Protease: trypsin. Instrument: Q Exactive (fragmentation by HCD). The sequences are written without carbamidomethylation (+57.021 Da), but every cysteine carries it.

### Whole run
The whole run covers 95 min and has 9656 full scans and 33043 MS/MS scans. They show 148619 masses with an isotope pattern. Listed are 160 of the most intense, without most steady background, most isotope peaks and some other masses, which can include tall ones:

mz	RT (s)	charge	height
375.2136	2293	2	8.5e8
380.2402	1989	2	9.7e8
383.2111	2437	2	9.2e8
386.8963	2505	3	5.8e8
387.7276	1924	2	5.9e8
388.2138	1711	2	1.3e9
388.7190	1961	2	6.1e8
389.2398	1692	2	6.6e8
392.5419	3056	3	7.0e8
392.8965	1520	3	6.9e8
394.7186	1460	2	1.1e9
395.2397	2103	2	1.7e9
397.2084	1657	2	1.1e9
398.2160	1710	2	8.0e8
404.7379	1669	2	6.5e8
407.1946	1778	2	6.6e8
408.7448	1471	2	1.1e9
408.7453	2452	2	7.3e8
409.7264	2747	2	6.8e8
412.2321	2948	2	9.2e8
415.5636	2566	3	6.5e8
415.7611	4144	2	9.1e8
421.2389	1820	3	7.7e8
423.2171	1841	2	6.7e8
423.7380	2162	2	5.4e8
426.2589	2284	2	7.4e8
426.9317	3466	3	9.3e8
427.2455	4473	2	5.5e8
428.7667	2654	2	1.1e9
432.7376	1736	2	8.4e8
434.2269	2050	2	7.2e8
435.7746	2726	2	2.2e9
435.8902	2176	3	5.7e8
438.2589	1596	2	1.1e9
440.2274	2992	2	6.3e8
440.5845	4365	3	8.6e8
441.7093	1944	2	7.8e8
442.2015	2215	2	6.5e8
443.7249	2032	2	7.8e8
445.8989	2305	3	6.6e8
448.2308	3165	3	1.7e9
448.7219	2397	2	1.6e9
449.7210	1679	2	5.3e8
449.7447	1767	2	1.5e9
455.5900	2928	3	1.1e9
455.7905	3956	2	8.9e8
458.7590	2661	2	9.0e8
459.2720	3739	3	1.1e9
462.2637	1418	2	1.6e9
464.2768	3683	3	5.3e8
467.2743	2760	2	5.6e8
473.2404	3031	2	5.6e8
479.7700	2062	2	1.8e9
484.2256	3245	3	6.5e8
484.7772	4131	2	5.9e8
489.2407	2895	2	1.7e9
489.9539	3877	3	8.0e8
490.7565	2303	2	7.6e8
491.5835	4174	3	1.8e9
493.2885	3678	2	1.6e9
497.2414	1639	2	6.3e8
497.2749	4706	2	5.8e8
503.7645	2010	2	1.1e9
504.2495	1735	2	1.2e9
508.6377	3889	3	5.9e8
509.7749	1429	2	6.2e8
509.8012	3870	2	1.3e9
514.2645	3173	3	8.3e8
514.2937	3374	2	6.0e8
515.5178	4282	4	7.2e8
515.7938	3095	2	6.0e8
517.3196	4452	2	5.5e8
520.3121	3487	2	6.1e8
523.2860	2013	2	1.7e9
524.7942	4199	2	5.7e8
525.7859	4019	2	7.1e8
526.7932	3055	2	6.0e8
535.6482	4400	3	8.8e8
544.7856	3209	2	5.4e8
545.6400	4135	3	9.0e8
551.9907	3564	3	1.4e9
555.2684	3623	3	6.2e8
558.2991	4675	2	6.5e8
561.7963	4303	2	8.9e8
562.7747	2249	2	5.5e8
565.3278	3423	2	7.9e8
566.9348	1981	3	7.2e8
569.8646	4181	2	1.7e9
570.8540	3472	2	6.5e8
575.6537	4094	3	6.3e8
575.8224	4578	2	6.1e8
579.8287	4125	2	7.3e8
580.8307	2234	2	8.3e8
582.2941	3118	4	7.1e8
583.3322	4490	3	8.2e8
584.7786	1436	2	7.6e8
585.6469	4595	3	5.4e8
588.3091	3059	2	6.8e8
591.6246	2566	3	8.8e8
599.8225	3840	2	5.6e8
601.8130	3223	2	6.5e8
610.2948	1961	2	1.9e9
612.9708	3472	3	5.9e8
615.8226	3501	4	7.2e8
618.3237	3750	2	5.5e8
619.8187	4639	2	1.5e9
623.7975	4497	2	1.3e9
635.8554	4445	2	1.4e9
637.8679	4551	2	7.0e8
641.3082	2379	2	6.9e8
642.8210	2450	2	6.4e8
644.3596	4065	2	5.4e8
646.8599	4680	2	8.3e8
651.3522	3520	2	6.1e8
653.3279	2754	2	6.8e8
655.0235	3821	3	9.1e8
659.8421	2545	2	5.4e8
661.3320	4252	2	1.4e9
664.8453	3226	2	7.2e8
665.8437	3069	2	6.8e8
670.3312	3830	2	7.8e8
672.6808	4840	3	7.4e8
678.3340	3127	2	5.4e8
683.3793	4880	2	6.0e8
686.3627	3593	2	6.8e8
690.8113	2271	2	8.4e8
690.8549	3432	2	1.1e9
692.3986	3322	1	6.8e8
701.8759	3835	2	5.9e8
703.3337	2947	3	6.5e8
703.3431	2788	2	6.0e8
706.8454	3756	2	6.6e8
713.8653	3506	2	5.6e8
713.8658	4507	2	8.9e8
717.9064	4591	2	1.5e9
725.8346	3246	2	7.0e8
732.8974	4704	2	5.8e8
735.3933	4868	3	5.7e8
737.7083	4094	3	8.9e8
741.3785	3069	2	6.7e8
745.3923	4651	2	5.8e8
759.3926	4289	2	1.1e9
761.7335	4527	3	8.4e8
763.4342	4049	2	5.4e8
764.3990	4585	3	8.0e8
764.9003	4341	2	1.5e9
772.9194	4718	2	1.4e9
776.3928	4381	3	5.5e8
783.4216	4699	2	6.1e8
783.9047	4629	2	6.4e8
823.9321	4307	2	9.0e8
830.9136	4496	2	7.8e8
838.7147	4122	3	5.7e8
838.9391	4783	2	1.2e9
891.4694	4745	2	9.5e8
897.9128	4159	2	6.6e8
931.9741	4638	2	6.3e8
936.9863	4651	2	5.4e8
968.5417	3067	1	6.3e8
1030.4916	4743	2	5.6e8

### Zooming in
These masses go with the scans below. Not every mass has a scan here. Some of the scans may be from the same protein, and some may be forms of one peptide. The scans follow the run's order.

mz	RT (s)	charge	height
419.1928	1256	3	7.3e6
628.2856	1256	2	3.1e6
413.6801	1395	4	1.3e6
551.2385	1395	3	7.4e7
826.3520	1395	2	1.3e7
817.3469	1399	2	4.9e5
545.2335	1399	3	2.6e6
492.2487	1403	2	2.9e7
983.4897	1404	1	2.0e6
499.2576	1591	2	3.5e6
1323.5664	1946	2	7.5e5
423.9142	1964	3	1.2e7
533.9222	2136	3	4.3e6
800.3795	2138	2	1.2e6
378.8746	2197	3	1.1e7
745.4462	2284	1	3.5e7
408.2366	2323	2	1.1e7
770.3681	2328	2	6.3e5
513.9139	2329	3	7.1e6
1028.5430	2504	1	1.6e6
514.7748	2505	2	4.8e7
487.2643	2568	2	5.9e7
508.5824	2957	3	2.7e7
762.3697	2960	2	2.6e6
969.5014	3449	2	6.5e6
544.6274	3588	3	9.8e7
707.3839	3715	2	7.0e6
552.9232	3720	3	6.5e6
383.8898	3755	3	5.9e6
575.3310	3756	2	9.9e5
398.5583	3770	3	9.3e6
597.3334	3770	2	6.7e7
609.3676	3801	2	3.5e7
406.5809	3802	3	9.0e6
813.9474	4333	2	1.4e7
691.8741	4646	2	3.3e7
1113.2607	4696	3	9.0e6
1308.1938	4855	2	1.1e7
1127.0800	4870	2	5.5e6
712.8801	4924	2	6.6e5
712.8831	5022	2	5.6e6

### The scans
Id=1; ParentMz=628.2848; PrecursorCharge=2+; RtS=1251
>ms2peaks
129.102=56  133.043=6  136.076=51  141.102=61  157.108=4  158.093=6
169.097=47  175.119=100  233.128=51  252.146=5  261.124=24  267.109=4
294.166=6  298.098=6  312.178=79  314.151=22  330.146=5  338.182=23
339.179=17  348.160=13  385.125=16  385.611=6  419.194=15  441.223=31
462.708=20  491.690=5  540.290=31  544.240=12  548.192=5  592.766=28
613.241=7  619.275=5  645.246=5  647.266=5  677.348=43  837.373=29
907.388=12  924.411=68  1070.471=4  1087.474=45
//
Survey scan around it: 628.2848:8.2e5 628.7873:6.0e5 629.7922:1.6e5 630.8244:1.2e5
Best match: APYSCHVEHR
Probability correct: 99%
Assigned peaks:
* 133.04 = immonium C(cam)
* 136.08 = immonium Y
* 141.10 = a2+
* 157.11 = y1-H2O+
* 158.09 = y1-NH3+
* 169.10 = b2+
* 175.12 = y1+
* 233.13 = PY-CO internal
* 261.12 = PY internal
* 267.11 = EH internal
* 294.17 = y2-H2O+
* 298.10 = CH internal
* 312.18 = y2+
* 314.15 = b3-H2O+
* 339.18 = y5++
* 419.19 = b4+
* 441.22 = y3+
* 462.71 = y7++
* 540.29 = y4+
* 544.24 = y8++
* 548.19 = YSCH internal
* 592.77 = y9++
* 619.28 = prec-H2O++
* 645.25 = PYSCH internal
* 677.35 = y5+
* 837.37 = y6+
* 907.39 = y7-NH3+
* 924.41 = y7+
* 1087.47 = y8+

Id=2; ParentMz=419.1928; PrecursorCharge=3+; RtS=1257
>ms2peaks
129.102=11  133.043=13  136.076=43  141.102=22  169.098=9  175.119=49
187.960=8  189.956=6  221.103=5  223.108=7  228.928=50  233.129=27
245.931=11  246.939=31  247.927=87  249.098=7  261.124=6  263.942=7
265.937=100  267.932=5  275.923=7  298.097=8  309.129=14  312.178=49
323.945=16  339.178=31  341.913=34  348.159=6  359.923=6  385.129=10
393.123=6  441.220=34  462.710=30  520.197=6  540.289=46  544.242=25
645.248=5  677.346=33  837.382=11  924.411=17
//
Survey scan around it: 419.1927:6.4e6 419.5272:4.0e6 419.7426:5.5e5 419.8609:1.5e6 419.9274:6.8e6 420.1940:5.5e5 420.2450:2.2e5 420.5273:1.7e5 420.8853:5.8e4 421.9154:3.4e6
The same neutral mass as scan 1, at another charge and at about the same time. Recurring here: scan 1's y3+, y4+, y5+, y5++, y6+, y7+, y7++ and y8++.
Best match: APYSCHVEHR
Probability correct: 99%
Assigned peaks:
* 133.04 = immonium C(cam)
* 136.08 = immonium Y
* 141.10 = a2+
* 169.10 = b2+
* 175.12 = y1+
* 233.13 = PY-CO internal
* 261.12 = PY internal
* 298.10 = CH internal
* 312.18 = y2+
* 339.18 = y5++
* 385.13 = SCH internal
* 441.22 = y3+
* 462.71 = y7++
* 540.29 = y4+
* 544.24 = y8++
* 645.25 = PYSCH internal
* 677.35 = y5+
* 837.38 = y6+
* 924.41 = y7+

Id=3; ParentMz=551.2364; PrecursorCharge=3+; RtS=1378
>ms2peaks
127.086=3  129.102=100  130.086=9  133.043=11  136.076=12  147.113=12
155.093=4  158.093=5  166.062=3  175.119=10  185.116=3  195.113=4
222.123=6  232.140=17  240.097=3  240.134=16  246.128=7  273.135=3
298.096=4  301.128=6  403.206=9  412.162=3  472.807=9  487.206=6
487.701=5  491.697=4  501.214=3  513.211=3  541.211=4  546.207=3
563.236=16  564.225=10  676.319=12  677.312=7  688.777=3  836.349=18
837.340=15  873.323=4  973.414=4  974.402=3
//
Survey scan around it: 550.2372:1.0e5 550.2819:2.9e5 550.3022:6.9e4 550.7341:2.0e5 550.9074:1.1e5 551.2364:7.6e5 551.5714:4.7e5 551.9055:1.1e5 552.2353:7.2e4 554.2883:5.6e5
Best match: EKQEYHCICGN(+0.98)GR
Probability correct: 60%
Also possible: EKQ(+0.98)EYHCICGNGR, 5%; anything else, 35%
Positional isomers that this scan does not fully resolve.
Assigned peaks under the best match:
* 133.04 = immonium C(cam)
* 136.08 = immonium Y
* 158.09 = y1-NH3+
* 175.12 = y1+
* 232.14 = y2+
* 240.13 = b2-H2O+
* 487.70 = y8++
* 564.23 = y5+
* 677.31 = y6+
* 688.78 = y11-H2O++
* 837.34 = y7+
* 974.40 = y8+

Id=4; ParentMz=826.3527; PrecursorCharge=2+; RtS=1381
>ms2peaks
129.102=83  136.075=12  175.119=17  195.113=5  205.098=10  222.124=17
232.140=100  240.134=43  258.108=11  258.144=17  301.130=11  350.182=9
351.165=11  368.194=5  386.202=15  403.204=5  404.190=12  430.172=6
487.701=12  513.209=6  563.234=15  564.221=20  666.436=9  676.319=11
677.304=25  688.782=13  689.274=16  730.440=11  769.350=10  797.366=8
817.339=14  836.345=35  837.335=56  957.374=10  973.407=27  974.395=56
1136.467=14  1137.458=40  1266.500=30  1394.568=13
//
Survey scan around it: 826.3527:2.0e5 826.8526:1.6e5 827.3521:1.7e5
Best match: EKQEYHCICGN(+0.98)GR
Probability correct: 99%
Assigned peaks:
* 136.08 = immonium Y
* 175.12 = y1+
* 232.14 = y2+
* 240.13 = b2-H2O+
* 258.11 = QE internal
* 258.14 = b2+
* 301.13 = YH internal
* 368.19 = b3-H2O+
* 386.20 = b3+
* 404.19 = y4+
* 430.17 = EYH internal
* 487.70 = y8++
* 564.22 = y5+
* 677.30 = y6+
* 688.78 = y11-H2O++
* 689.27 = y11-NH3++
* 797.37 = b6-H2O+
* 817.34 = prec-H2O++
* 837.34 = y7+
* 974.40 = y8+
* 1137.46 = y9+
* 1266.50 = y10+
* 1394.57 = y11+

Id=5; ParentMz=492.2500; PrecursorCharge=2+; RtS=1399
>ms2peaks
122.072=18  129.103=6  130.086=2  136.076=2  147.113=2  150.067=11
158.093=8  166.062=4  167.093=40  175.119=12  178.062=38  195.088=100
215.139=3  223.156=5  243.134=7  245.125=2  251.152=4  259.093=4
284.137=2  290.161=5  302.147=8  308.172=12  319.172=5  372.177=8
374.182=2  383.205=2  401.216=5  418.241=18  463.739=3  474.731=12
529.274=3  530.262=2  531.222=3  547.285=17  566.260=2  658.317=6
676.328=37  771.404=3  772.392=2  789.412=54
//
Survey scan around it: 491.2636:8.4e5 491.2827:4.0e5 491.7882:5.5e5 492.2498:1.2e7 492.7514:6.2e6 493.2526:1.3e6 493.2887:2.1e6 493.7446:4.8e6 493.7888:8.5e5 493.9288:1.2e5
Best match: GHLEEVGSR
Probability correct: 99%
Assigned peaks:
* 158.09 = y1-NH3+
* 167.09 = a2+
* 175.12 = y1+
* 195.09 = b2+
* 215.14 = LE-CO internal
* 223.16 = HL-CO internal
* 243.13 = LE internal
* 245.13 = y2-NH3+
* 251.15 = HL internal
* 259.09 = EE internal
* 290.16 = b3-H2O+
* 302.15 = y3-NH3+
* 308.17 = b3+
* 319.17 = y3+
* 372.18 = LEE internal
* 401.22 = y4-NH3+
* 418.24 = y4+
* 463.74 = y8++
* 529.27 = y5-H2O+
* 530.26 = y5-NH3+
* 547.29 = y5+
* 566.26 = b5+
* 658.32 = y6-H2O+
* 676.33 = y6+
* 771.40 = y7-H2O+
* 772.39 = y7-NH3+
* 789.41 = y7+

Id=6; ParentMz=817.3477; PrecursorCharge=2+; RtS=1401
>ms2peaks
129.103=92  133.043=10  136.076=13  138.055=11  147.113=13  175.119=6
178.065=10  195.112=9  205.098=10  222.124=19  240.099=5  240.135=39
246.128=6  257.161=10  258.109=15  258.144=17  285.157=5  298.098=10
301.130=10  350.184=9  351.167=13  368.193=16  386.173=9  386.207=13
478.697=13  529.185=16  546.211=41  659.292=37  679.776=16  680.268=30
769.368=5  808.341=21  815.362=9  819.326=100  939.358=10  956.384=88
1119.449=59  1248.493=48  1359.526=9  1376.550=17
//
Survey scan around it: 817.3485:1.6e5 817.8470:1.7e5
Relative to scan 4, the neutral mass is about 18.01 Da lighter. The peaks in common include that scan's b2+, b3+ and y1+. Shifted by that mass: that scan's y4+ to 386.17, y5+ to 546.21, y6+ to 659.29, y7+ to 819.33, y8+ to 956.38.
Best match: EKQEYHCICGN(-17.03)GR
Probability correct: 70%
Also possible: anything else, 30%
Assigned peaks:
* 133.04 = immonium C(cam)
* 136.08 = immonium Y
* 175.12 = y1+
* 240.10 = QE-H2O internal
* 240.14 = b2-H2O+
* 257.16 = KQ internal
* 258.11 = QE internal
* 258.14 = b2+
* 298.10 = HC internal
* 301.13 = YH internal
* 368.19 = b3-H2O+
* 386.17 = y4+
* 386.21 = b3+
* 478.70 = y8++
* 529.19 = y5-NH3+
* 546.21 = y5+
* 659.29 = y6+
* 679.78 = y11-H2O++
* 680.27 = y11-NH3++
* 808.34 = prec-H2O++
* 815.36 = b6+
* 819.33 = y7+
* 939.36 = y8-NH3+
* 956.38 = y8+
* 1119.45 = y9+
* 1359.53 = y11-NH3+
* 1376.55 = y11+

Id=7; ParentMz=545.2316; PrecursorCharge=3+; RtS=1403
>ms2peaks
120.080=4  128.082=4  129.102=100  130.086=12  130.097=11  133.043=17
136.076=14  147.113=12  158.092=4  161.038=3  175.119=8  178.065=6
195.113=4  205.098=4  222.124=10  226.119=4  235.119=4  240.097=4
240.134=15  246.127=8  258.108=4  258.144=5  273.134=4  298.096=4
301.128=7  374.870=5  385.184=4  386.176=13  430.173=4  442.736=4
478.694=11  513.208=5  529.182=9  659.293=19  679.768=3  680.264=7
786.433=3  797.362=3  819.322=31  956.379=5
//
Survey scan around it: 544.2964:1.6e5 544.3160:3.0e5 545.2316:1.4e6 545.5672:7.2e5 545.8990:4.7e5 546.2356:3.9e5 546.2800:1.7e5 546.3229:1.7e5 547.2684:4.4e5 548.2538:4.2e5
Against scan 4, this peptide measures about 18.02 Da lighter. Shared peaks include that scan's b2+ and y1+. Moved by the same mass, divided by the ion's charge: scan 4's y4+ to 386.18, y6+ to 659.29, y7+ to 819.32, y8+ to 956.38, y8++ to 478.69.
Best match: EKQEYHCICGN(-17.03)GR
Probability correct: 70%
Also possible: anything else, 30%
Assigned peaks:
* 133.04 = immonium C(cam)
* 136.08 = immonium Y
* 158.09 = y1-NH3+
* 175.12 = y1+
* 240.13 = b2-H2O+
* 258.14 = b2+
* 386.18 = y4+
* 430.17 = EYH internal
* 478.69 = y8++
* 529.18 = y5-NH3+
* 659.29 = y6+
* 679.77 = y11-H2O++
* 680.26 = y11-NH3++
* 797.36 = b6-H2O+
* 819.32 = y7+
* 956.38 = y8+

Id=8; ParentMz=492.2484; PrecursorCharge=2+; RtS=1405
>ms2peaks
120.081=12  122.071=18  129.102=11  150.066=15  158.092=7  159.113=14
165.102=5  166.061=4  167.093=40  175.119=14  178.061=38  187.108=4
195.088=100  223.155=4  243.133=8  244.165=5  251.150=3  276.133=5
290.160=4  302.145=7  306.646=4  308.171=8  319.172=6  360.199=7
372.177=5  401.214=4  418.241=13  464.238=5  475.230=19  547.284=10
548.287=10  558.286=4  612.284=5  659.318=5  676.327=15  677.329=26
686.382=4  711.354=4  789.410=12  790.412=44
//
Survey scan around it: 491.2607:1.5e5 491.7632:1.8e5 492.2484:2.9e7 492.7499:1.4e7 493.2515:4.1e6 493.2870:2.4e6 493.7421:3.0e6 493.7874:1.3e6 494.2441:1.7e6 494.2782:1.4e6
The same precursor as scan 5 and at about the same time. Shared peaks include that scan's b2+, b3+, y1+, y3+, y4+, y5+, y6+ and y7+.
Best match: GHLEEVGSR
Probability correct: 99%
Assigned peaks:
* 158.09 = y1-NH3+
* 167.09 = a2+
* 175.12 = y1+
* 195.09 = b2+
* 223.16 = HL-CO internal
* 243.13 = LE internal
* 251.15 = HL internal
* 290.16 = b3-H2O+
* 302.15 = y3-NH3+
* 308.17 = b3+
* 319.17 = y3+
* 372.18 = LEE internal
* 401.21 = y4-NH3+
* 418.24 = y4+
* 547.28 = y5+
* 676.33 = y6+
* 789.41 = y7+

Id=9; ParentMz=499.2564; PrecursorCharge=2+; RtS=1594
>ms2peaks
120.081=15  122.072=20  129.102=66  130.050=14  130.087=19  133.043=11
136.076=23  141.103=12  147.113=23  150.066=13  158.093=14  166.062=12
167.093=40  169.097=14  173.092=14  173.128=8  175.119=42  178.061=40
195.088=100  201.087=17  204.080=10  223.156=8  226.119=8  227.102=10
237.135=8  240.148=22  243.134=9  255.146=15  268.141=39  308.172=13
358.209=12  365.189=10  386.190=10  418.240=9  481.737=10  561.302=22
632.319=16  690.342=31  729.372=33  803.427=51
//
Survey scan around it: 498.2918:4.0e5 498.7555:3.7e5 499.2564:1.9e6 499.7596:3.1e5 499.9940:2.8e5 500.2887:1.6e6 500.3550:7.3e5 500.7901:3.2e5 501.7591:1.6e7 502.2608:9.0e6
Compared with scan 5, this peptide measures about 14.01 Da heavier. Shared peaks include that scan's b2+, b3+, y1+ and y4+. Shifted by that mass: scan 5's y5+ to 561.30, y6+ to 690.34, y7+ to 803.43.
Best match: GHLEE(+14.02)VGSR
Probability correct: 85%
Also possible: anything else, 15%
Assigned peaks:
* 158.09 = y1-NH3+
* 167.09 = a2+
* 175.12 = y1+
* 195.09 = b2+
* 308.17 = b3+
* 386.19 = LEE(+14.02) internal
* 418.24 = y4+
* 561.30 = y5+
* 690.34 = y6+
* 803.43 = y7+

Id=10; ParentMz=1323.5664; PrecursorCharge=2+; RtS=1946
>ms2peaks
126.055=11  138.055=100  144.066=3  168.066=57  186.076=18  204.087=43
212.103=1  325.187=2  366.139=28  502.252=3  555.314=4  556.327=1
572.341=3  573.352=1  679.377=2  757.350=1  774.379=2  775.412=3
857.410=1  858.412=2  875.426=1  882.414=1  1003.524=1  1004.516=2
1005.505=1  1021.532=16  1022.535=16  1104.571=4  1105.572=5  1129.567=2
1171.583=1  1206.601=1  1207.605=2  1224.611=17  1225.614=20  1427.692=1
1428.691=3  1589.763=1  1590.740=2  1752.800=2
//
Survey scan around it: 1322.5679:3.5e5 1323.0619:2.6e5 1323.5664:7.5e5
Best match: AFSGSPN(+1622.58)LTK selected as M+2
Probability correct: 90%
Assigned peaks:
* 138.06 = HexNAc fragment oxonium
* 144.07 = HexNAc fragment oxonium
* 168.07 = HexNAc-2H2O oxonium
* 186.08 = HexNAc-H2O oxonium
* 204.09 = HexNAc oxonium
* 212.10 = PN internal
* 325.19 = PNL internal
* 366.14 = HexHexNAc oxonium
* 555.31 = y5-NH3+
* 572.34 = y5+
* 757.35 = b8-NH3+
* 774.38 = b8+
* 857.41 = b9-H2O+
* 858.41 = b9-NH3+
* 875.43 = b9+
* 1021.53 = Y0+
* 1022.54 = Y0+ iso1
* 1224.61 = Y1+
* 1225.61 = Y1+ iso1
* 1427.69 = Y2+
* 1428.69 = Y2+ iso1
* 1589.76 = Y3+

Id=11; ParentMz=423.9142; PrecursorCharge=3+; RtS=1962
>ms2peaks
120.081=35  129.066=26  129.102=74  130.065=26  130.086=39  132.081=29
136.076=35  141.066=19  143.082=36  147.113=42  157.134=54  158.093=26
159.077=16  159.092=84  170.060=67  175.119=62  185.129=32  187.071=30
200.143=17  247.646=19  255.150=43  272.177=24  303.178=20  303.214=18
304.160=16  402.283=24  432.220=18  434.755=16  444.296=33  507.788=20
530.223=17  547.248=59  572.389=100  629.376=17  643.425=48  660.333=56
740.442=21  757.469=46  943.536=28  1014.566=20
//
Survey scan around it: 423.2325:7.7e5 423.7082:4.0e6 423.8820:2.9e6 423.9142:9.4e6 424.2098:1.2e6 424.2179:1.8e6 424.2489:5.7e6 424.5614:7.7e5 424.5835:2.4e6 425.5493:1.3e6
Best match: unidentified

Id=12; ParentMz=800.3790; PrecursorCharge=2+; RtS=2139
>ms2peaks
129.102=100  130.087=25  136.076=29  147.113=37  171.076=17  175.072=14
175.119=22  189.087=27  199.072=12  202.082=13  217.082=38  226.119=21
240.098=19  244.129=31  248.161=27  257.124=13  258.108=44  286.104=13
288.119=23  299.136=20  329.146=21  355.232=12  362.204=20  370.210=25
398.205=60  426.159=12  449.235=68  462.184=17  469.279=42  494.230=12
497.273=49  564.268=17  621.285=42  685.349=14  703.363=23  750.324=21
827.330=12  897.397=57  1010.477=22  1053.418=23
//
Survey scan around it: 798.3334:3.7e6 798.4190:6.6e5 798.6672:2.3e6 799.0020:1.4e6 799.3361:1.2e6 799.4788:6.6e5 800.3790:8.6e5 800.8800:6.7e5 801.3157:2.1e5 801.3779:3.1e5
Best match: SSTADKIFEGN(+0.98)SNTK
Probability correct: 98%
Assigned peaks:
* 129.10 = y1-H2O+
* 130.09 = y1-NH3+
* 147.11 = y1+
* 171.08 = ST-H2O internal
* 175.07 = b2+
* 189.09 = ST internal
* 202.08 = SN internal
* 244.13 = DK internal
* 248.16 = y2+
* 258.11 = b3-H2O+
* 288.12 = TAD internal
* 329.15 = b4-H2O+
* 362.20 = y3+
* 449.24 = y4+
* 462.18 = b5+
* 564.27 = y5+
* 621.29 = y6+
* 685.35 = b7-H2O+
* 703.36 = b7+
* 750.32 = y7+
* 897.40 = y8+
* 1010.48 = y9+

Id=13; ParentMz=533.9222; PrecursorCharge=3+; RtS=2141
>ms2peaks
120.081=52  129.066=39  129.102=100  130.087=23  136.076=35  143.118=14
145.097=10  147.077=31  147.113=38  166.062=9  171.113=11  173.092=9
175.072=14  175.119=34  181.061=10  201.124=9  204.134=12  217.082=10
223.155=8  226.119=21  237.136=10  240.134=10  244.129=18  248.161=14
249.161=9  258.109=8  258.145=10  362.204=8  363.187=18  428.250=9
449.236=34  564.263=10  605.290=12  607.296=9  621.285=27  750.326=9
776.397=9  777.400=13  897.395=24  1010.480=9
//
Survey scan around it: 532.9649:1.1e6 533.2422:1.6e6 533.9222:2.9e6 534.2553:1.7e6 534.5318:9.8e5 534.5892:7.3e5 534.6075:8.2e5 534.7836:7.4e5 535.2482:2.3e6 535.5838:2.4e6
The same neutral mass as scan 12, in a different charge state and at about the same time. Recurring here: scan 12's y2+, y3+, y4+, y5+, y6+, y7+, y8+ and y9+.
Best match: SSTADKIFEGN(+0.98)SNTK
Probability correct: 95%
Also possible: SSTADKIFEGNSN(+0.98)TK, 5%
Positional isomers that this scan does not fully resolve.
Assigned peaks under the best match:
* 120.08 = immonium F
* 129.10 = y1-H2O+
* 130.09 = y1-NH3+
* 147.08 = a2+
* 147.11 = y1+
* 173.09 = y3-NH3++
* 175.07 = b2+
* 244.13 = DK internal
* 248.16 = y2+
* 258.11 = b3-H2O+
* 362.20 = y3+
* 428.25 = ADKI internal
* 449.24 = y4+
* 564.26 = y5+
* 621.29 = y6+
* 750.33 = y7+
* 897.40 = y8+
* 1010.48 = y9+

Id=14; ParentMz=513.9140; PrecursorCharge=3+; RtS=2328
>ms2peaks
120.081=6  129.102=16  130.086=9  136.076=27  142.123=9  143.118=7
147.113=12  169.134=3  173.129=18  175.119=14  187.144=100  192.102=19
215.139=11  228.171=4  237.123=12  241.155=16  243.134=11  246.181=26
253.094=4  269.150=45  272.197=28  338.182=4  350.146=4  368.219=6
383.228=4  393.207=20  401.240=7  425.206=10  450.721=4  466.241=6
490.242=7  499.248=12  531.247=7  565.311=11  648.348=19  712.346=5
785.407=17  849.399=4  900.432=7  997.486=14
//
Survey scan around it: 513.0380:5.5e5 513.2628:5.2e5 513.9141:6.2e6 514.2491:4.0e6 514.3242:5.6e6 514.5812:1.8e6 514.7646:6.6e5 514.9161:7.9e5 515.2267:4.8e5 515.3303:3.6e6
Best match: TIYTPDHM(+15.99)VQYR
Probability correct: 99%
Assigned peaks:
* 136.08 = immonium Y
* 175.12 = y1+
* 187.14 = a2+
* 215.14 = b2+
* 338.18 = y2+
* 350.15 = PDH internal
* 393.21 = y6-CH4SO++
* 425.21 = y6++
* 466.24 = y3+
* 499.25 = y8-CH4SO++
* 531.25 = y8++
* 565.31 = y4+
* 648.35 = y5-CH4SO+
* 712.35 = y5+
* 785.41 = y6-CH4SO+
* 849.40 = y6+
* 900.43 = y7-CH4SO+
* 997.49 = y8-CH4SO+

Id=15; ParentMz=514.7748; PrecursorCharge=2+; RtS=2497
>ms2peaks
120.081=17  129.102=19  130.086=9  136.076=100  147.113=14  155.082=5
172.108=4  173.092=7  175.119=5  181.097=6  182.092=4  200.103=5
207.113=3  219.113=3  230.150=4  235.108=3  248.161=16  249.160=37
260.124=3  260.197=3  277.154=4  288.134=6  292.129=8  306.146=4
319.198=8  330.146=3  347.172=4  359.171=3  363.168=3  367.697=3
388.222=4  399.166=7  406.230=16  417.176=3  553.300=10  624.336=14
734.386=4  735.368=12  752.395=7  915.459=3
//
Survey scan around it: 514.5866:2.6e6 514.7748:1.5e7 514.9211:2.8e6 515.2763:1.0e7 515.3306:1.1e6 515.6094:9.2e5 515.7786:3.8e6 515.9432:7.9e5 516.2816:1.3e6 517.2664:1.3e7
Best match: LYQAFSATK
Probability correct: 99%
Assigned peaks:
* 120.08 = immonium F
* 129.10 = y1-H2O+
* 130.09 = y1-NH3+
* 136.08 = immonium Y
* 147.11 = y1+
* 155.08 = AT-H2O internal
* 172.11 = QA-CO internal
* 173.09 = AT internal
* 200.10 = QA internal
* 207.11 = FS-CO internal
* 219.11 = AF internal
* 230.15 = y2-H2O+
* 235.11 = FS internal
* 248.16 = y2+
* 249.16 = a2+
* 260.12 = SAT internal
* 277.15 = b2+
* 288.13 = AFS-H2O internal
* 292.13 = YQ internal
* 306.15 = AFS internal
* 319.20 = y3+
* 347.17 = QAF internal
* 363.17 = YQA internal
* 367.70 = y7-H2O++
* 388.22 = y4-H2O+
* 406.23 = y4+
* 553.30 = y5+
* 624.34 = y6+
* 734.39 = y7-H2O+
* 735.37 = y7-NH3+
* 752.40 = y7+
* 915.46 = y8+

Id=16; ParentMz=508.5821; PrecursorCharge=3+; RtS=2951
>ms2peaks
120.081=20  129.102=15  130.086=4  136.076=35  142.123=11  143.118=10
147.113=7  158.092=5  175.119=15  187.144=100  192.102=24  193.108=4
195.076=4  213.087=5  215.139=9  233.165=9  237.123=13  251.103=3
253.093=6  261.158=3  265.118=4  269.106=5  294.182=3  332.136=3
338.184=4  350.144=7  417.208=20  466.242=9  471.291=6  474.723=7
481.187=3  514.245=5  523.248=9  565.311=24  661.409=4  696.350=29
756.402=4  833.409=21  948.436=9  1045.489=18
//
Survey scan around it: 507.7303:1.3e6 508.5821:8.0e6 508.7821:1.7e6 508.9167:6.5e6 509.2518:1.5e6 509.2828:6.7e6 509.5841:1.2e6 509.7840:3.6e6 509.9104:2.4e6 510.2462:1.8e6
Compared with scan 14, the neutral mass is about 16.00 Da lighter. Recurring here: that scan's b2+, y1+, y2+, y3+ and y4+. Shifted by that mass, divided by the ion's charge: scan 14's y5+ to 696.35, y6+ to 833.41, y6++ to 417.21, y8++ to 523.25.
Best match: TIYTPDHMVQYR
Probability correct: 99%
Assigned peaks:
* 136.08 = immonium Y
* 158.09 = y1-NH3+
* 175.12 = y1+
* 187.14 = a2+
* 213.09 = PD internal
* 215.14 = b2+
* 237.12 = YT-CO internal
* 253.09 = DH internal
* 265.12 = YT internal
* 269.11 = HM internal
* 338.18 = y2+
* 350.14 = PDH internal
* 417.21 = y6++
* 466.24 = y3+
* 474.72 = y7++
* 481.19 = PDHM internal
* 514.25 = y8-H2O++
* 523.25 = y8++
* 565.31 = y4+
* 696.35 = y5+
* 833.41 = y6+
* 948.44 = y7+
* 1045.49 = y8+

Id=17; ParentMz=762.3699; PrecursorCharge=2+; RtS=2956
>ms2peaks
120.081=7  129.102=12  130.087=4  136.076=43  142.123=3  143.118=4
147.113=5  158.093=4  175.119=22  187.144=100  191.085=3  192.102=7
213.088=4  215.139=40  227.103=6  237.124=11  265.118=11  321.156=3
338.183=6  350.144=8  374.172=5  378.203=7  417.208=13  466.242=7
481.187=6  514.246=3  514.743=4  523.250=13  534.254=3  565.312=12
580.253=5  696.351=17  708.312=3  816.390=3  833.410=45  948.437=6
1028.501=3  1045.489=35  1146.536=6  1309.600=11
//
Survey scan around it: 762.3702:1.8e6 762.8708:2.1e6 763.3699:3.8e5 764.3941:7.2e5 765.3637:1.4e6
The same neutral mass as scan 16, in a different charge state and at about the same time. The peaks in common include scan 16's y3+, y4+, y5+, y6+, y6++, y7+, y8+ and y8++.
Best match: TIYTPDHMVQYR
Probability correct: 99%
Assigned peaks:
* 136.08 = immonium Y
* 158.09 = y1-NH3+
* 175.12 = y1+
* 187.14 = a2+
* 213.09 = PD internal
* 215.14 = b2+
* 237.12 = YT-CO internal
* 265.12 = YT internal
* 321.16 = y2-NH3+
* 338.18 = y2+
* 350.14 = PDH internal
* 378.20 = b3+
* 417.21 = y6++
* 466.24 = y3+
* 481.19 = PDHM internal
* 514.25 = y8-H2O++
* 514.74 = y8-H2O++ iso1
* 523.25 = y8++
* 565.31 = y4+
* 580.25 = PDHMV internal
* 696.35 = y5+
* 708.31 = PDHMVQ internal
* 816.39 = y6-NH3+
* 833.41 = y6+
* 948.44 = y7+
* 1045.49 = y8+
* 1146.54 = y9+
* 1309.60 = y10+

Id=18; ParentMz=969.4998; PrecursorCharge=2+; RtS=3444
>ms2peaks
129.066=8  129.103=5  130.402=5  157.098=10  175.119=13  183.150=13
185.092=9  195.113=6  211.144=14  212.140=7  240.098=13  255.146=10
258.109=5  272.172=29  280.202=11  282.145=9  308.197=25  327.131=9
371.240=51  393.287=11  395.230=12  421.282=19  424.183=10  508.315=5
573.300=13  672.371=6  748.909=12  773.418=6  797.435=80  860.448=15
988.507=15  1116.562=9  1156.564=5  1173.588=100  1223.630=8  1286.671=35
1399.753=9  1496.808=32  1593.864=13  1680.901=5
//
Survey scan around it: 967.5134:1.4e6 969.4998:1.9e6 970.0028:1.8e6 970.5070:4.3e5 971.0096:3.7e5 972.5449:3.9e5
Best match: EQSPPLIGQQSTVSDVPR
Probability correct: 99%
Assigned peaks:
* 157.10 = SP-CO internal
* 175.12 = y1+
* 183.15 = PL-CO internal
* 185.09 = SP internal
* 195.11 = PP internal
* 211.14 = PL internal
* 240.10 = b2-H2O+
* 255.15 = y2-NH3+
* 258.11 = b2+
* 272.17 = y2+
* 282.15 = SPP internal
* 308.20 = PPL internal
* 327.13 = b3-H2O+
* 371.24 = y3+
* 395.23 = SPPL internal
* 421.28 = PPLI internal
* 424.18 = b4-H2O+
* 573.30 = y5+
* 672.37 = y6+
* 748.91 = y14++
* 773.42 = y7+
* 797.44 = y15++
* 860.45 = y8+
* 988.51 = y9+
* 1116.56 = y10+
* 1156.56 = y11-NH3+
* 1173.59 = y11+
* 1286.67 = y12+
* 1399.75 = y13+
* 1496.81 = y14+
* 1593.86 = y15+
* 1680.90 = y16+

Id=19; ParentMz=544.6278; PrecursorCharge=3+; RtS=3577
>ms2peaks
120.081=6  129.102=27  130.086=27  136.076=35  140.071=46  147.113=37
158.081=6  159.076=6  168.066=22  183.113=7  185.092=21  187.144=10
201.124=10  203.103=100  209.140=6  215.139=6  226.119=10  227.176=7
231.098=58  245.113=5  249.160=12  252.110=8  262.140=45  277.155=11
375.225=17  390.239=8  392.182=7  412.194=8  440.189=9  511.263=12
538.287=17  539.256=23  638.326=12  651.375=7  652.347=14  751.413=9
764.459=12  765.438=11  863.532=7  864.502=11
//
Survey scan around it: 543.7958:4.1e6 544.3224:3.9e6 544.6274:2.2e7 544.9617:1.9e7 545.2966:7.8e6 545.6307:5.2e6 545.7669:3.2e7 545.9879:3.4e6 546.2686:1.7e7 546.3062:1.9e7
Best match: TEVSTNHVLIYLDK
Probability correct: 99%
Assigned peaks:
* 129.10 = y1-H2O+
* 130.09 = y1-NH3+
* 136.08 = immonium Y
* 147.11 = y1+
* 203.10 = a2+
* 227.18 = LI internal
* 231.10 = b2+
* 245.11 = y2-NH3+
* 249.16 = IY-CO internal
* 252.11 = NH internal
* 262.14 = y2+
* 277.16 = IY internal
* 375.23 = y3+
* 390.24 = LIY internal
* 392.18 = YLD internal
* 440.19 = STNH internal
* 538.29 = y4+
* 651.38 = y5+
* 764.46 = y6+
* 863.53 = y7+

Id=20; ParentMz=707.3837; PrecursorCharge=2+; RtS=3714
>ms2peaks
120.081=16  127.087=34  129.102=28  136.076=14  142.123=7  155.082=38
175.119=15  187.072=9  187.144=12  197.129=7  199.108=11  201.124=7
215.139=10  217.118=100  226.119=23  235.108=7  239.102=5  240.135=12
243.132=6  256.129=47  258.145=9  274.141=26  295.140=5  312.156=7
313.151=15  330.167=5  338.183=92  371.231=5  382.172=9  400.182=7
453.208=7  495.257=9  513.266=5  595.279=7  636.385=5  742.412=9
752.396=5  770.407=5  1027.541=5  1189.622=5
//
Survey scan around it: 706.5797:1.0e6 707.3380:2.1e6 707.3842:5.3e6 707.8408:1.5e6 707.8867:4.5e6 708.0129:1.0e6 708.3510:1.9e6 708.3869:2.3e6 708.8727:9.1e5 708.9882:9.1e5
Best match: EKPQSSISGLLGPT
Probability correct: 90%
Assigned peaks:
* 199.11 = y2-H2O+
* 217.12 = y2+
* 240.14 = b2-H2O+
* 256.13 = y3-H2O+
* 258.15 = b2+
* 274.14 = y3+
* 295.14 = PQS-H2O internal
* 313.15 = PQS internal
* 371.23 = ISGL internal
* 400.18 = PQSS internal
* 513.27 = PQSSI internal
* 742.41 = a7+
* 752.40 = b7-H2O+
* 770.41 = b7+
* 1027.54 = b10+

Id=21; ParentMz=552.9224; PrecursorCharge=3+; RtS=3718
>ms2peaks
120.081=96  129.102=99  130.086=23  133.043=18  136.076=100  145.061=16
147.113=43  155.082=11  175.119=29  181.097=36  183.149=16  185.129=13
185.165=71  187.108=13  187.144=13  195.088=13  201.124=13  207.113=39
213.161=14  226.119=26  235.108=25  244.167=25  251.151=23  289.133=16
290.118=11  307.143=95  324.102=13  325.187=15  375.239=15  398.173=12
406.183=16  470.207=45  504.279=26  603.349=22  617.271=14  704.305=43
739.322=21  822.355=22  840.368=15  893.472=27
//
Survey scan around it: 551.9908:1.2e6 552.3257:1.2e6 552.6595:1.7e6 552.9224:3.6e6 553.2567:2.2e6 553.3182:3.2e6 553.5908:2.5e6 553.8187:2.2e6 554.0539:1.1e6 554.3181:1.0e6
Best match: N(+0.98)GMLHGQTISFYCK
Probability correct: 90%
Assigned peaks:
* 120.08 = immonium F
* 129.10 = y1-H2O+
* 130.09 = y1-NH3+
* 133.04 = immonium C(cam)
* 136.08 = immonium Y
* 145.06 = a2+
* 147.11 = y1+
* 195.09 = HG internal
* 201.12 = IS internal
* 207.11 = SF-CO internal
* 235.11 = SF internal
* 251.15 = LH internal
* 289.13 = y2-H2O+
* 290.12 = y2-NH3+
* 307.14 = y2+
* 324.10 = YC internal
* 398.17 = SFY internal
* 470.21 = y3+
* 617.27 = y4+
* 704.31 = y5+
* 739.32 = b7+
* 822.36 = b8-H2O+
* 840.37 = b8+

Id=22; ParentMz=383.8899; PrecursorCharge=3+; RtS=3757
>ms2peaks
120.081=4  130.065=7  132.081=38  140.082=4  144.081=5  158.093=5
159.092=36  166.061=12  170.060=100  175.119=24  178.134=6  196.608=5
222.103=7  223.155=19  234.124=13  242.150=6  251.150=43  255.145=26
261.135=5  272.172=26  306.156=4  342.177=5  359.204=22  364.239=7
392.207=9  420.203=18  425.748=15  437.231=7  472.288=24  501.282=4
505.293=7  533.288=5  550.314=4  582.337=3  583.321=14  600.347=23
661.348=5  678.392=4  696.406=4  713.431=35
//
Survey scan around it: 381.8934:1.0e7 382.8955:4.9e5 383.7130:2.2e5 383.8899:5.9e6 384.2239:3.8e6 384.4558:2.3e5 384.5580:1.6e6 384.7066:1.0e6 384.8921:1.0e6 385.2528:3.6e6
Best match: WLHLQLSPR
Probability correct: 99%
Assigned peaks:
* 158.09 = y1-NH3+
* 159.09 = immonium W
* 175.12 = y1+
* 223.16 = LH-CO internal
* 242.15 = LQ internal
* 251.15 = LH internal
* 255.15 = y2-NH3+
* 272.17 = y2+
* 342.18 = y3-NH3+
* 359.20 = y3+
* 425.75 = y7++
* 437.23 = b3+
* 472.29 = y4+
* 550.31 = b4+
* 582.34 = y5-H2O+
* 583.32 = y5-NH3+
* 600.35 = y5+
* 661.35 = b5-NH3+
* 696.41 = y6-NH3+
* 713.43 = y6+

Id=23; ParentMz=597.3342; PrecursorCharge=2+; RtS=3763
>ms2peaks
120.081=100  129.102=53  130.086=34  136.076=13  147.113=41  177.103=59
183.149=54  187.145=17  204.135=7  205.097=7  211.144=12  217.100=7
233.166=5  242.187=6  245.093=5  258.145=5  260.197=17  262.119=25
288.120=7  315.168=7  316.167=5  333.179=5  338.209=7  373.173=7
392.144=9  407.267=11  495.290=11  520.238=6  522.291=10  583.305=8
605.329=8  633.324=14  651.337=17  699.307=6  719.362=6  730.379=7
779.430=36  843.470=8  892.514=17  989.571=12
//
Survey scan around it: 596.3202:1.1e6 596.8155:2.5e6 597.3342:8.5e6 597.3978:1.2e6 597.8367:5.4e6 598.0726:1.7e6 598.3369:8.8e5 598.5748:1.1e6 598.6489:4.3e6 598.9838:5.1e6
Best match: GFPIKEDFLK
Probability correct: 99%
Assigned peaks:
* 120.08 = immonium F
* 129.10 = y1-H2O+
* 130.09 = y1-NH3+
* 147.11 = y1+
* 177.10 = a2+
* 183.15 = PI-CO internal
* 205.10 = b2+
* 211.14 = PI internal
* 242.19 = y2-H2O+
* 258.15 = KE internal
* 260.20 = y2+
* 373.17 = KED internal
* 392.14 = EDF internal
* 407.27 = y3+
* 495.29 = y8++
* 520.24 = KEDF internal
* 522.29 = y4+
* 633.32 = y5-H2O+
* 651.34 = y5+
* 730.38 = PIKEDF internal
* 779.43 = y6+
* 892.51 = y7+
* 989.57 = y8+

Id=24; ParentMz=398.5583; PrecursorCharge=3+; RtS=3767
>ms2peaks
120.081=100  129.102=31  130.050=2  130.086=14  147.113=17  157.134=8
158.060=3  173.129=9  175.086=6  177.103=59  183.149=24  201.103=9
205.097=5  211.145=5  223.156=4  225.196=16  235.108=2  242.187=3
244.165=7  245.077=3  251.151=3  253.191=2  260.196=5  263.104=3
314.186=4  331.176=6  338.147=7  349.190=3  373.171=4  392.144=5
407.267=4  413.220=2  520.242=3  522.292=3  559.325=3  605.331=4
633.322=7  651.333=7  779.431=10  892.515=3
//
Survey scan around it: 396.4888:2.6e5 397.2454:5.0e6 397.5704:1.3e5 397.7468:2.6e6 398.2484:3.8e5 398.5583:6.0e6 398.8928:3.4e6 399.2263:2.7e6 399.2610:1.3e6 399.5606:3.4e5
The same neutral mass as scan 23, in a different charge state and at about the same time. Shared peaks include scan 23's b2+, y1+, y2+, y3+, y4+, y5+, y6+ and y7+.
Best match: GFPIKEDFLK
Probability correct: 99%
Assigned peaks:
* 120.08 = immonium F
* 129.10 = y1-H2O+
* 130.09 = y1-NH3+
* 147.11 = y1+
* 177.10 = a2+
* 183.15 = PI-CO internal
* 205.10 = b2+
* 211.15 = PI internal
* 235.11 = DF-CO internal
* 242.19 = y2-H2O+
* 245.08 = ED internal
* 260.20 = y2+
* 263.10 = DF internal
* 373.17 = KED internal
* 392.14 = EDF internal
* 407.27 = y3+
* 520.24 = KEDF internal
* 522.29 = y4+
* 633.32 = y5-H2O+
* 651.33 = y5+
* 779.43 = y6+
* 892.52 = y7+

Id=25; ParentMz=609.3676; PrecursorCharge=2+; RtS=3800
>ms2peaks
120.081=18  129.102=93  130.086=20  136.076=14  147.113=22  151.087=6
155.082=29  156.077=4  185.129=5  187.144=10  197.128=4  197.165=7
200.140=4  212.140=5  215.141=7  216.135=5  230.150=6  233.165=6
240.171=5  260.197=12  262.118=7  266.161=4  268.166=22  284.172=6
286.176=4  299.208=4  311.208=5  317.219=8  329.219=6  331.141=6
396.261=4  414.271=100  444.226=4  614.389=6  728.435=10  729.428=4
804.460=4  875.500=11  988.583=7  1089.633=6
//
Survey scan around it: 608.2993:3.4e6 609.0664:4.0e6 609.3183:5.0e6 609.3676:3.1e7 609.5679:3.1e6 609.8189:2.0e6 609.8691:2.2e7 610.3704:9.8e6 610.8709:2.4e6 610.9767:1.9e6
Best match: KTLFNSLPGLK
Probability correct: 99%
Assigned peaks:
* 120.08 = immonium F
* 129.10 = y1-H2O+
* 130.09 = y1-NH3+
* 147.11 = y1+
* 155.08 = PG internal
* 187.14 = TL-CO internal
* 197.13 = TL-H2O internal
* 212.14 = b2-H2O+
* 215.14 = TL internal
* 230.15 = b2+
* 260.20 = y2+
* 262.12 = FN internal
* 268.17 = LPG internal
* 299.21 = y3-H2O+
* 317.22 = y3+
* 396.26 = y4-H2O+
* 414.27 = y4+
* 614.39 = y6+
* 728.44 = y7+
* 804.46 = b7+
* 875.50 = y8+
* 988.58 = y9+
* 1089.63 = y10+

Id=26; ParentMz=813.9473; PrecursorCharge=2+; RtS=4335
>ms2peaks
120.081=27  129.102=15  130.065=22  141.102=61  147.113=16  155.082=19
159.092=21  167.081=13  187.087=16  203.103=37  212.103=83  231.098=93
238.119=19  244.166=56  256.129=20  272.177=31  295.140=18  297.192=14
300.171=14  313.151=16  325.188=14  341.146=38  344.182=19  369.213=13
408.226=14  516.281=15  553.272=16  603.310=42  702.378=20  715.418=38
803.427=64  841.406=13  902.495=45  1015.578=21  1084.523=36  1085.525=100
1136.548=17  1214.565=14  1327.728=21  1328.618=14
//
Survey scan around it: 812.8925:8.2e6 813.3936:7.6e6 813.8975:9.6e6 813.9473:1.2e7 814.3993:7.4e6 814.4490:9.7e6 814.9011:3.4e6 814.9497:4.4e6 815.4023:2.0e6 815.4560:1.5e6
Best match: LWGPGTLVTVSSGQPK
Probability correct: 99%
Assigned peaks:
* 129.10 = y1-H2O+
* 147.11 = y1+
* 159.09 = immonium W
* 212.10 = GPG internal
* 238.12 = PGT-H2O internal
* 244.17 = y2+
* 256.13 = PGT internal
* 272.18 = a2+
* 300.17 = b2+
* 313.15 = GPGT internal
* 369.21 = PGTL internal
* 516.28 = y5+
* 603.31 = y6+
* 702.38 = y7+
* 803.43 = y8+
* 902.50 = y9+
* 1015.58 = y10+
* 1327.73 = y14+

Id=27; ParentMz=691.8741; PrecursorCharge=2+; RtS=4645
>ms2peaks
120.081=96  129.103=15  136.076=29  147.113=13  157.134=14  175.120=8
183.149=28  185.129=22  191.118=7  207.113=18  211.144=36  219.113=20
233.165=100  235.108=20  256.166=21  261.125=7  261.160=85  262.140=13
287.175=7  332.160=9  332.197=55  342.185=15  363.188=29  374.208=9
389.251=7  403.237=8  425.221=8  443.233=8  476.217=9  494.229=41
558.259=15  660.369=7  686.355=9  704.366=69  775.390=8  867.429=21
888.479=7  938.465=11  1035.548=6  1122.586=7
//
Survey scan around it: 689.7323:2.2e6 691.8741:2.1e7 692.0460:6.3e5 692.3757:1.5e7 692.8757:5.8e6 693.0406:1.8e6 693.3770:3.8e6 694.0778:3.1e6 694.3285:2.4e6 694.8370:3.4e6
Best match: IFALAYPIMTDK
Probability correct: 99%
Assigned peaks:
* 120.08 = immonium F
* 129.10 = y1-H2O+
* 136.08 = immonium Y
* 147.11 = y1+
* 157.13 = AL-CO internal
* 183.15 = PI-CO internal
* 185.13 = AL internal
* 191.12 = FA-CO internal
* 207.11 = AY-CO internal
* 211.14 = PI internal
* 219.11 = FA internal
* 233.17 = a2+
* 235.11 = AY internal
* 256.17 = ALA internal
* 261.13 = YP internal
* 261.16 = b2+
* 262.14 = y2+
* 332.16 = AYP internal
* 332.20 = b3+
* 342.19 = PIM internal
* 363.19 = y3+
* 374.21 = YPI internal
* 403.24 = FALA internal
* 443.23 = PIMT internal
* 476.22 = y4-H2O+
* 494.23 = y4+
* 558.26 = PIMTD internal
* 686.36 = y6-H2O+
* 704.37 = y6+
* 867.43 = y7+
* 938.47 = y8+
* 1122.59 = y10+

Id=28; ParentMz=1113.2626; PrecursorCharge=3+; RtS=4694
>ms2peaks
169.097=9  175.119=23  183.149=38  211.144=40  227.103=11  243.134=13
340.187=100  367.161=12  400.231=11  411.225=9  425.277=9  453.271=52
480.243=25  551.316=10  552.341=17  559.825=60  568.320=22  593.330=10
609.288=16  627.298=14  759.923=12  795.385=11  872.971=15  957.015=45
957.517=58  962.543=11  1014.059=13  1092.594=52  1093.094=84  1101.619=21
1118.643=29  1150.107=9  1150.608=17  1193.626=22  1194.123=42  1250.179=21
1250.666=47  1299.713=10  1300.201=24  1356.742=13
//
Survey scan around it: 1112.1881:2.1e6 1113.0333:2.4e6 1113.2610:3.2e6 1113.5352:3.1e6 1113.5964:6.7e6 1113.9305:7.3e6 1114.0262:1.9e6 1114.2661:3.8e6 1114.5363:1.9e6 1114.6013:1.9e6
Best match: ESAPLELVLSDGTLPAPELSAEPPSLRPAPGAR
Probability correct: 90%
Assigned peaks:
* 169.10 = AP internal
* 175.12 = y1+
* 183.15 = PL-CO internal
* 211.14 = PL internal
* 227.10 = PE internal
* 243.13 = LE internal
* 340.19 = PLE internal
* 367.16 = b4-H2O+
* 400.23 = y4+
* 411.23 = APLE internal
* 453.27 = PLEL internal
* 480.24 = b5-H2O+
* 551.32 = y11-NH3++
* 552.34 = PLELV internal
* 559.83 = y11++
* 568.32 = y6+
* 609.29 = b6-H2O+
* 627.30 = b6+
* 759.92 = y15++
* 872.97 = y17++
* 957.02 = y19++
* 957.52 = y19++ iso1
* 1092.59 = y22++
* 1093.09 = y22++ iso1
* 1101.62 = y11-NH3+
* 1118.64 = y11+
* 1150.11 = y23++
* 1150.61 = y23++ iso1
* 1193.63 = y24++
* 1194.12 = y24++ iso1

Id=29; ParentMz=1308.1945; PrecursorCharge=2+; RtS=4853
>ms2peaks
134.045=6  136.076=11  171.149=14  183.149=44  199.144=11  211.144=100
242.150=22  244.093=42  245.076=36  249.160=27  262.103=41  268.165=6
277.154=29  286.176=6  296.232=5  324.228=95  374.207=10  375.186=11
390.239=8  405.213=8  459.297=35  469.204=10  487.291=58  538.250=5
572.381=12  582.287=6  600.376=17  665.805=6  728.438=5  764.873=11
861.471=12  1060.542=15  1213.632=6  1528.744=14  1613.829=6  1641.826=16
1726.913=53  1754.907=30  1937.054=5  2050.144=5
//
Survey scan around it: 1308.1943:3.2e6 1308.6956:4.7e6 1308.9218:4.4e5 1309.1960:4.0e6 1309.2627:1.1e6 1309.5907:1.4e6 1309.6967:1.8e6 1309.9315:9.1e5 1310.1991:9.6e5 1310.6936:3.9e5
Best match: VVSLDENFRPQNELIPLLYIQD
Probability correct: 90%
Assigned peaks:
* 134.05 = y1+
* 136.08 = immonium Y
* 171.15 = a2+
* 199.14 = b2+
* 244.09 = y2-H2O+
* 245.08 = y2-NH3+
* 262.10 = y2+
* 268.17 = b3-H2O+
* 286.18 = b3+
* 324.23 = LIP internal
* 375.19 = y3+
* 390.24 = LLY internal
* 405.21 = YIQ internal
* 469.20 = PQNE internal
* 487.29 = PLLY internal
* 538.25 = y4+
* 582.29 = PQNEL internal
* 600.38 = PLLYI internal
* 728.44 = PLLYIQ internal
* 764.87 = b13++
* 861.47 = y7+
* 1060.54 = b9+
* 1528.74 = b13+
* 1613.83 = a14+
* 1641.83 = b14+
* 1726.91 = a15+
* 1754.91 = b15+

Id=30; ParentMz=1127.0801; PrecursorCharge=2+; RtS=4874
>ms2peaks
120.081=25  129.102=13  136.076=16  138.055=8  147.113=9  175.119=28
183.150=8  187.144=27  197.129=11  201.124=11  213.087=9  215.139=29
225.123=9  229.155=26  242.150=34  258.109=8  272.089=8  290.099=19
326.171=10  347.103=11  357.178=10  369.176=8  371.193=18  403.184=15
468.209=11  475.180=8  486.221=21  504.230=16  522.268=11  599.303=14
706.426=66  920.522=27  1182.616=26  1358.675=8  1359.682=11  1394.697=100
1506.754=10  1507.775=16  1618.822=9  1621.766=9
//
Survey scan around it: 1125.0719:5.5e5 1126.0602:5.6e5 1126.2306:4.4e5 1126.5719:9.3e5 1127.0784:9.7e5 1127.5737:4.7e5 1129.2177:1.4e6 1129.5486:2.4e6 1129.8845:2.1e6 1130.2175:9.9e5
Best match: TLSSDIQIPDFDVDFGTILR selected as M+1
Probability correct: 90%
Assigned peaks:
* 120.08 = immonium F
* 175.12 = y1+
* 187.14 = a2+
* 197.13 = b2-H2O+
* 201.12 = LS internal
* 213.09 = PD internal
* 215.14 = b2+
* 242.15 = IQ internal
* 272.09 = SSD-H2O internal
* 290.10 = SSD internal
* 326.17 = IPD internal
* 357.18 = DIQ internal
* 371.19 = b4-H2O+
* 403.18 = LSSD internal
* 475.18 = PDFD internal
* 486.22 = b5-H2O+
* 504.23 = b5+
* 599.30 = b6-H2O+
* 706.43 = y6+
* 920.52 = y8+
* 1182.62 = y10+
* 1394.70 = y12+
* 1507.78 = y13+
* 1618.82 = y14-NH3+

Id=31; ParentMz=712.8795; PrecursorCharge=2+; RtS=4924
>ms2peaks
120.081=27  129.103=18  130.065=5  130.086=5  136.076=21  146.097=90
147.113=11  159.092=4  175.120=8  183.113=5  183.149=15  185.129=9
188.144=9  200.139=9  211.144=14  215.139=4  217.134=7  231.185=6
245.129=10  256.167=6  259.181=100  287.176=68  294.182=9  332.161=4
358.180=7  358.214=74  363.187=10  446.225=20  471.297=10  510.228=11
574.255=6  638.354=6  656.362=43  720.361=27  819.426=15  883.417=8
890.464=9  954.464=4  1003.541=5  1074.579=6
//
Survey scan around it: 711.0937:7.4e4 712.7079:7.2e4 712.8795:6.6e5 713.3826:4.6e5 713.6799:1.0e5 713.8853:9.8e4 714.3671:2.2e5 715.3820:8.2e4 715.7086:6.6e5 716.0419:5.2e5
Best match: (+26.02)-IFALAYPIM(+15.99)TDK
Probability correct: 90%
Assigned peaks:
* 120.08 = immonium F
* 129.10 = y1-H2O+
* 130.09 = y1-NH3+
* 136.08 = immonium Y
* 147.11 = y1+
* 183.15 = PI-CO internal
* 185.13 = AL internal
* 211.14 = PI internal
* 256.17 = ALA internal
* 259.18 = a2+
* 287.18 = b2+
* 332.16 = AYP internal
* 358.18 = PIM(+15.99) internal
* 358.21 = b3+
* 363.19 = y3+
* 446.23 = y4-CH4SO+
* 471.30 = b4+
* 510.23 = y4+
* 574.26 = PIM(+15.99)TD internal
* 656.36 = y6-CH4SO+
* 720.36 = y6+
* 819.43 = y7-CH4SO+
* 883.42 = y7+
* 890.46 = y8-CH4SO+
* 954.46 = y8+
* 1003.54 = y9-CH4SO+
* 1074.58 = y10-CH4SO+

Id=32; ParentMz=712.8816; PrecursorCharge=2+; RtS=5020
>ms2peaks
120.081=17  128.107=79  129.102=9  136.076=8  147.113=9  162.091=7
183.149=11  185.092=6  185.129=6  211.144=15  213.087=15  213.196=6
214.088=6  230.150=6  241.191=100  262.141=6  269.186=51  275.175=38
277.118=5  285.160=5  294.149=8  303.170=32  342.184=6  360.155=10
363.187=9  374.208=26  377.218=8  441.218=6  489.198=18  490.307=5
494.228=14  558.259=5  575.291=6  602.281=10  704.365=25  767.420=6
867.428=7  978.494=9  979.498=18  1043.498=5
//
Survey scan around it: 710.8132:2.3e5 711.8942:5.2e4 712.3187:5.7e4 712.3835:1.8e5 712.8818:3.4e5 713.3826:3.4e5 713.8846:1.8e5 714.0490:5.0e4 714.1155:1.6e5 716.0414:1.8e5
Compared with scan 27, the neutral mass is about 42.02 Da heavier. The peaks in common include that scan's y1+, y2+, y3+, y4+, y6+ and y7+. Moved by the same mass: scan 27's b2+ to 303.17, b3+ to 374.21.
Best match: (+42.01)-IFALAYPIMTDK
Probability correct: 85%
Also possible: anything else, 15%
Assigned peaks:
* 120.08 = immonium F
* 128.11 = a1+
* 129.10 = y1-H2O+
* 136.08 = immonium Y
* 147.11 = y1+
* 183.15 = PI-CO internal
* 185.13 = AL internal
* 211.14 = PI internal
* 262.14 = y2+
* 275.18 = a2+
* 285.16 = b2-H2O+
* 303.17 = b2+
* 342.18 = PIM internal
* 363.19 = y3+
* 374.21 = b3+
* 494.23 = y4+
* 558.26 = PIMTD internal
* 704.37 = y6+
* 867.43 = y7+

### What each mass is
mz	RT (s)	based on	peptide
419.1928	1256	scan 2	APYSCHVEHR
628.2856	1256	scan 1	APYSCHVEHR
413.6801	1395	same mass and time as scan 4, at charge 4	EKQEYHCICGN(+0.98)GR
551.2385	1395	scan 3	EKQEYHCICGN(+0.98)GR (uncertain)
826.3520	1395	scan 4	EKQEYHCICGN(+0.98)GR
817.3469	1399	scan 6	EKQEYHCICGN(-17.03)GR (uncertain)
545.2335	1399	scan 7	EKQEYHCICGN(-17.03)GR (uncertain)
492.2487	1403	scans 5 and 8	GHLEEVGSR
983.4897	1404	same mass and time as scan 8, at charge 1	GHLEEVGSR
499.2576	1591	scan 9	GHLEE(+14.02)VGSR
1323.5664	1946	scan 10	AFSGSPN(+1622.58)LTK selected as M+2
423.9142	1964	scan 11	unknown
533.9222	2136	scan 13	SSTADKIFEGN(+0.98)SNTK (site uncertain)
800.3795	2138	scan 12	SSTADKIFEGN(+0.98)SNTK
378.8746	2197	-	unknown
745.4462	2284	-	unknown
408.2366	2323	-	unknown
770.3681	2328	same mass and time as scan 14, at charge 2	TIYTPDHM(+15.99)VQYR
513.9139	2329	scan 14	TIYTPDHM(+15.99)VQYR
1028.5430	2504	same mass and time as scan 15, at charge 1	LYQAFSATK
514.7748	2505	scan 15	LYQAFSATK
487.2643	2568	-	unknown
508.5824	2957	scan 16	TIYTPDHMVQYR
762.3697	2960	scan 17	TIYTPDHMVQYR
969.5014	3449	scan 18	EQSPPLIGQQSTVSDVPR
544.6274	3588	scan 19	TEVSTNHVLIYLDK
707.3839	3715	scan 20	EKPQSSISGLLGPT
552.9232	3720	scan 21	N(+0.98)GMLHGQTISFYCK
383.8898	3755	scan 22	WLHLQLSPR
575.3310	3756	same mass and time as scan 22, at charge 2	WLHLQLSPR
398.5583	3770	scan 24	GFPIKEDFLK
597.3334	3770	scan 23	GFPIKEDFLK
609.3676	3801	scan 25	KTLFNSLPGLK
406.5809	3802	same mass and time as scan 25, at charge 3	KTLFNSLPGLK
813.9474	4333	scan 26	LWGPGTLVTVSSGQPK
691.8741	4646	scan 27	IFALAYPIMTDK
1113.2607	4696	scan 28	ESAPLELVLSDGTLPAPELSAEPPSLRPAPGAR
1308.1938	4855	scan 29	VVSLDENFRPQNELIPLLYIQD
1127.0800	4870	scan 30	TLSSDIQIPDFDVDFGTILR selected as M+1
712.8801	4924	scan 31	(+26.02)-IFALAYPIM(+15.99)TDK
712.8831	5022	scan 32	(+42.01)-IFALAYPIMTDK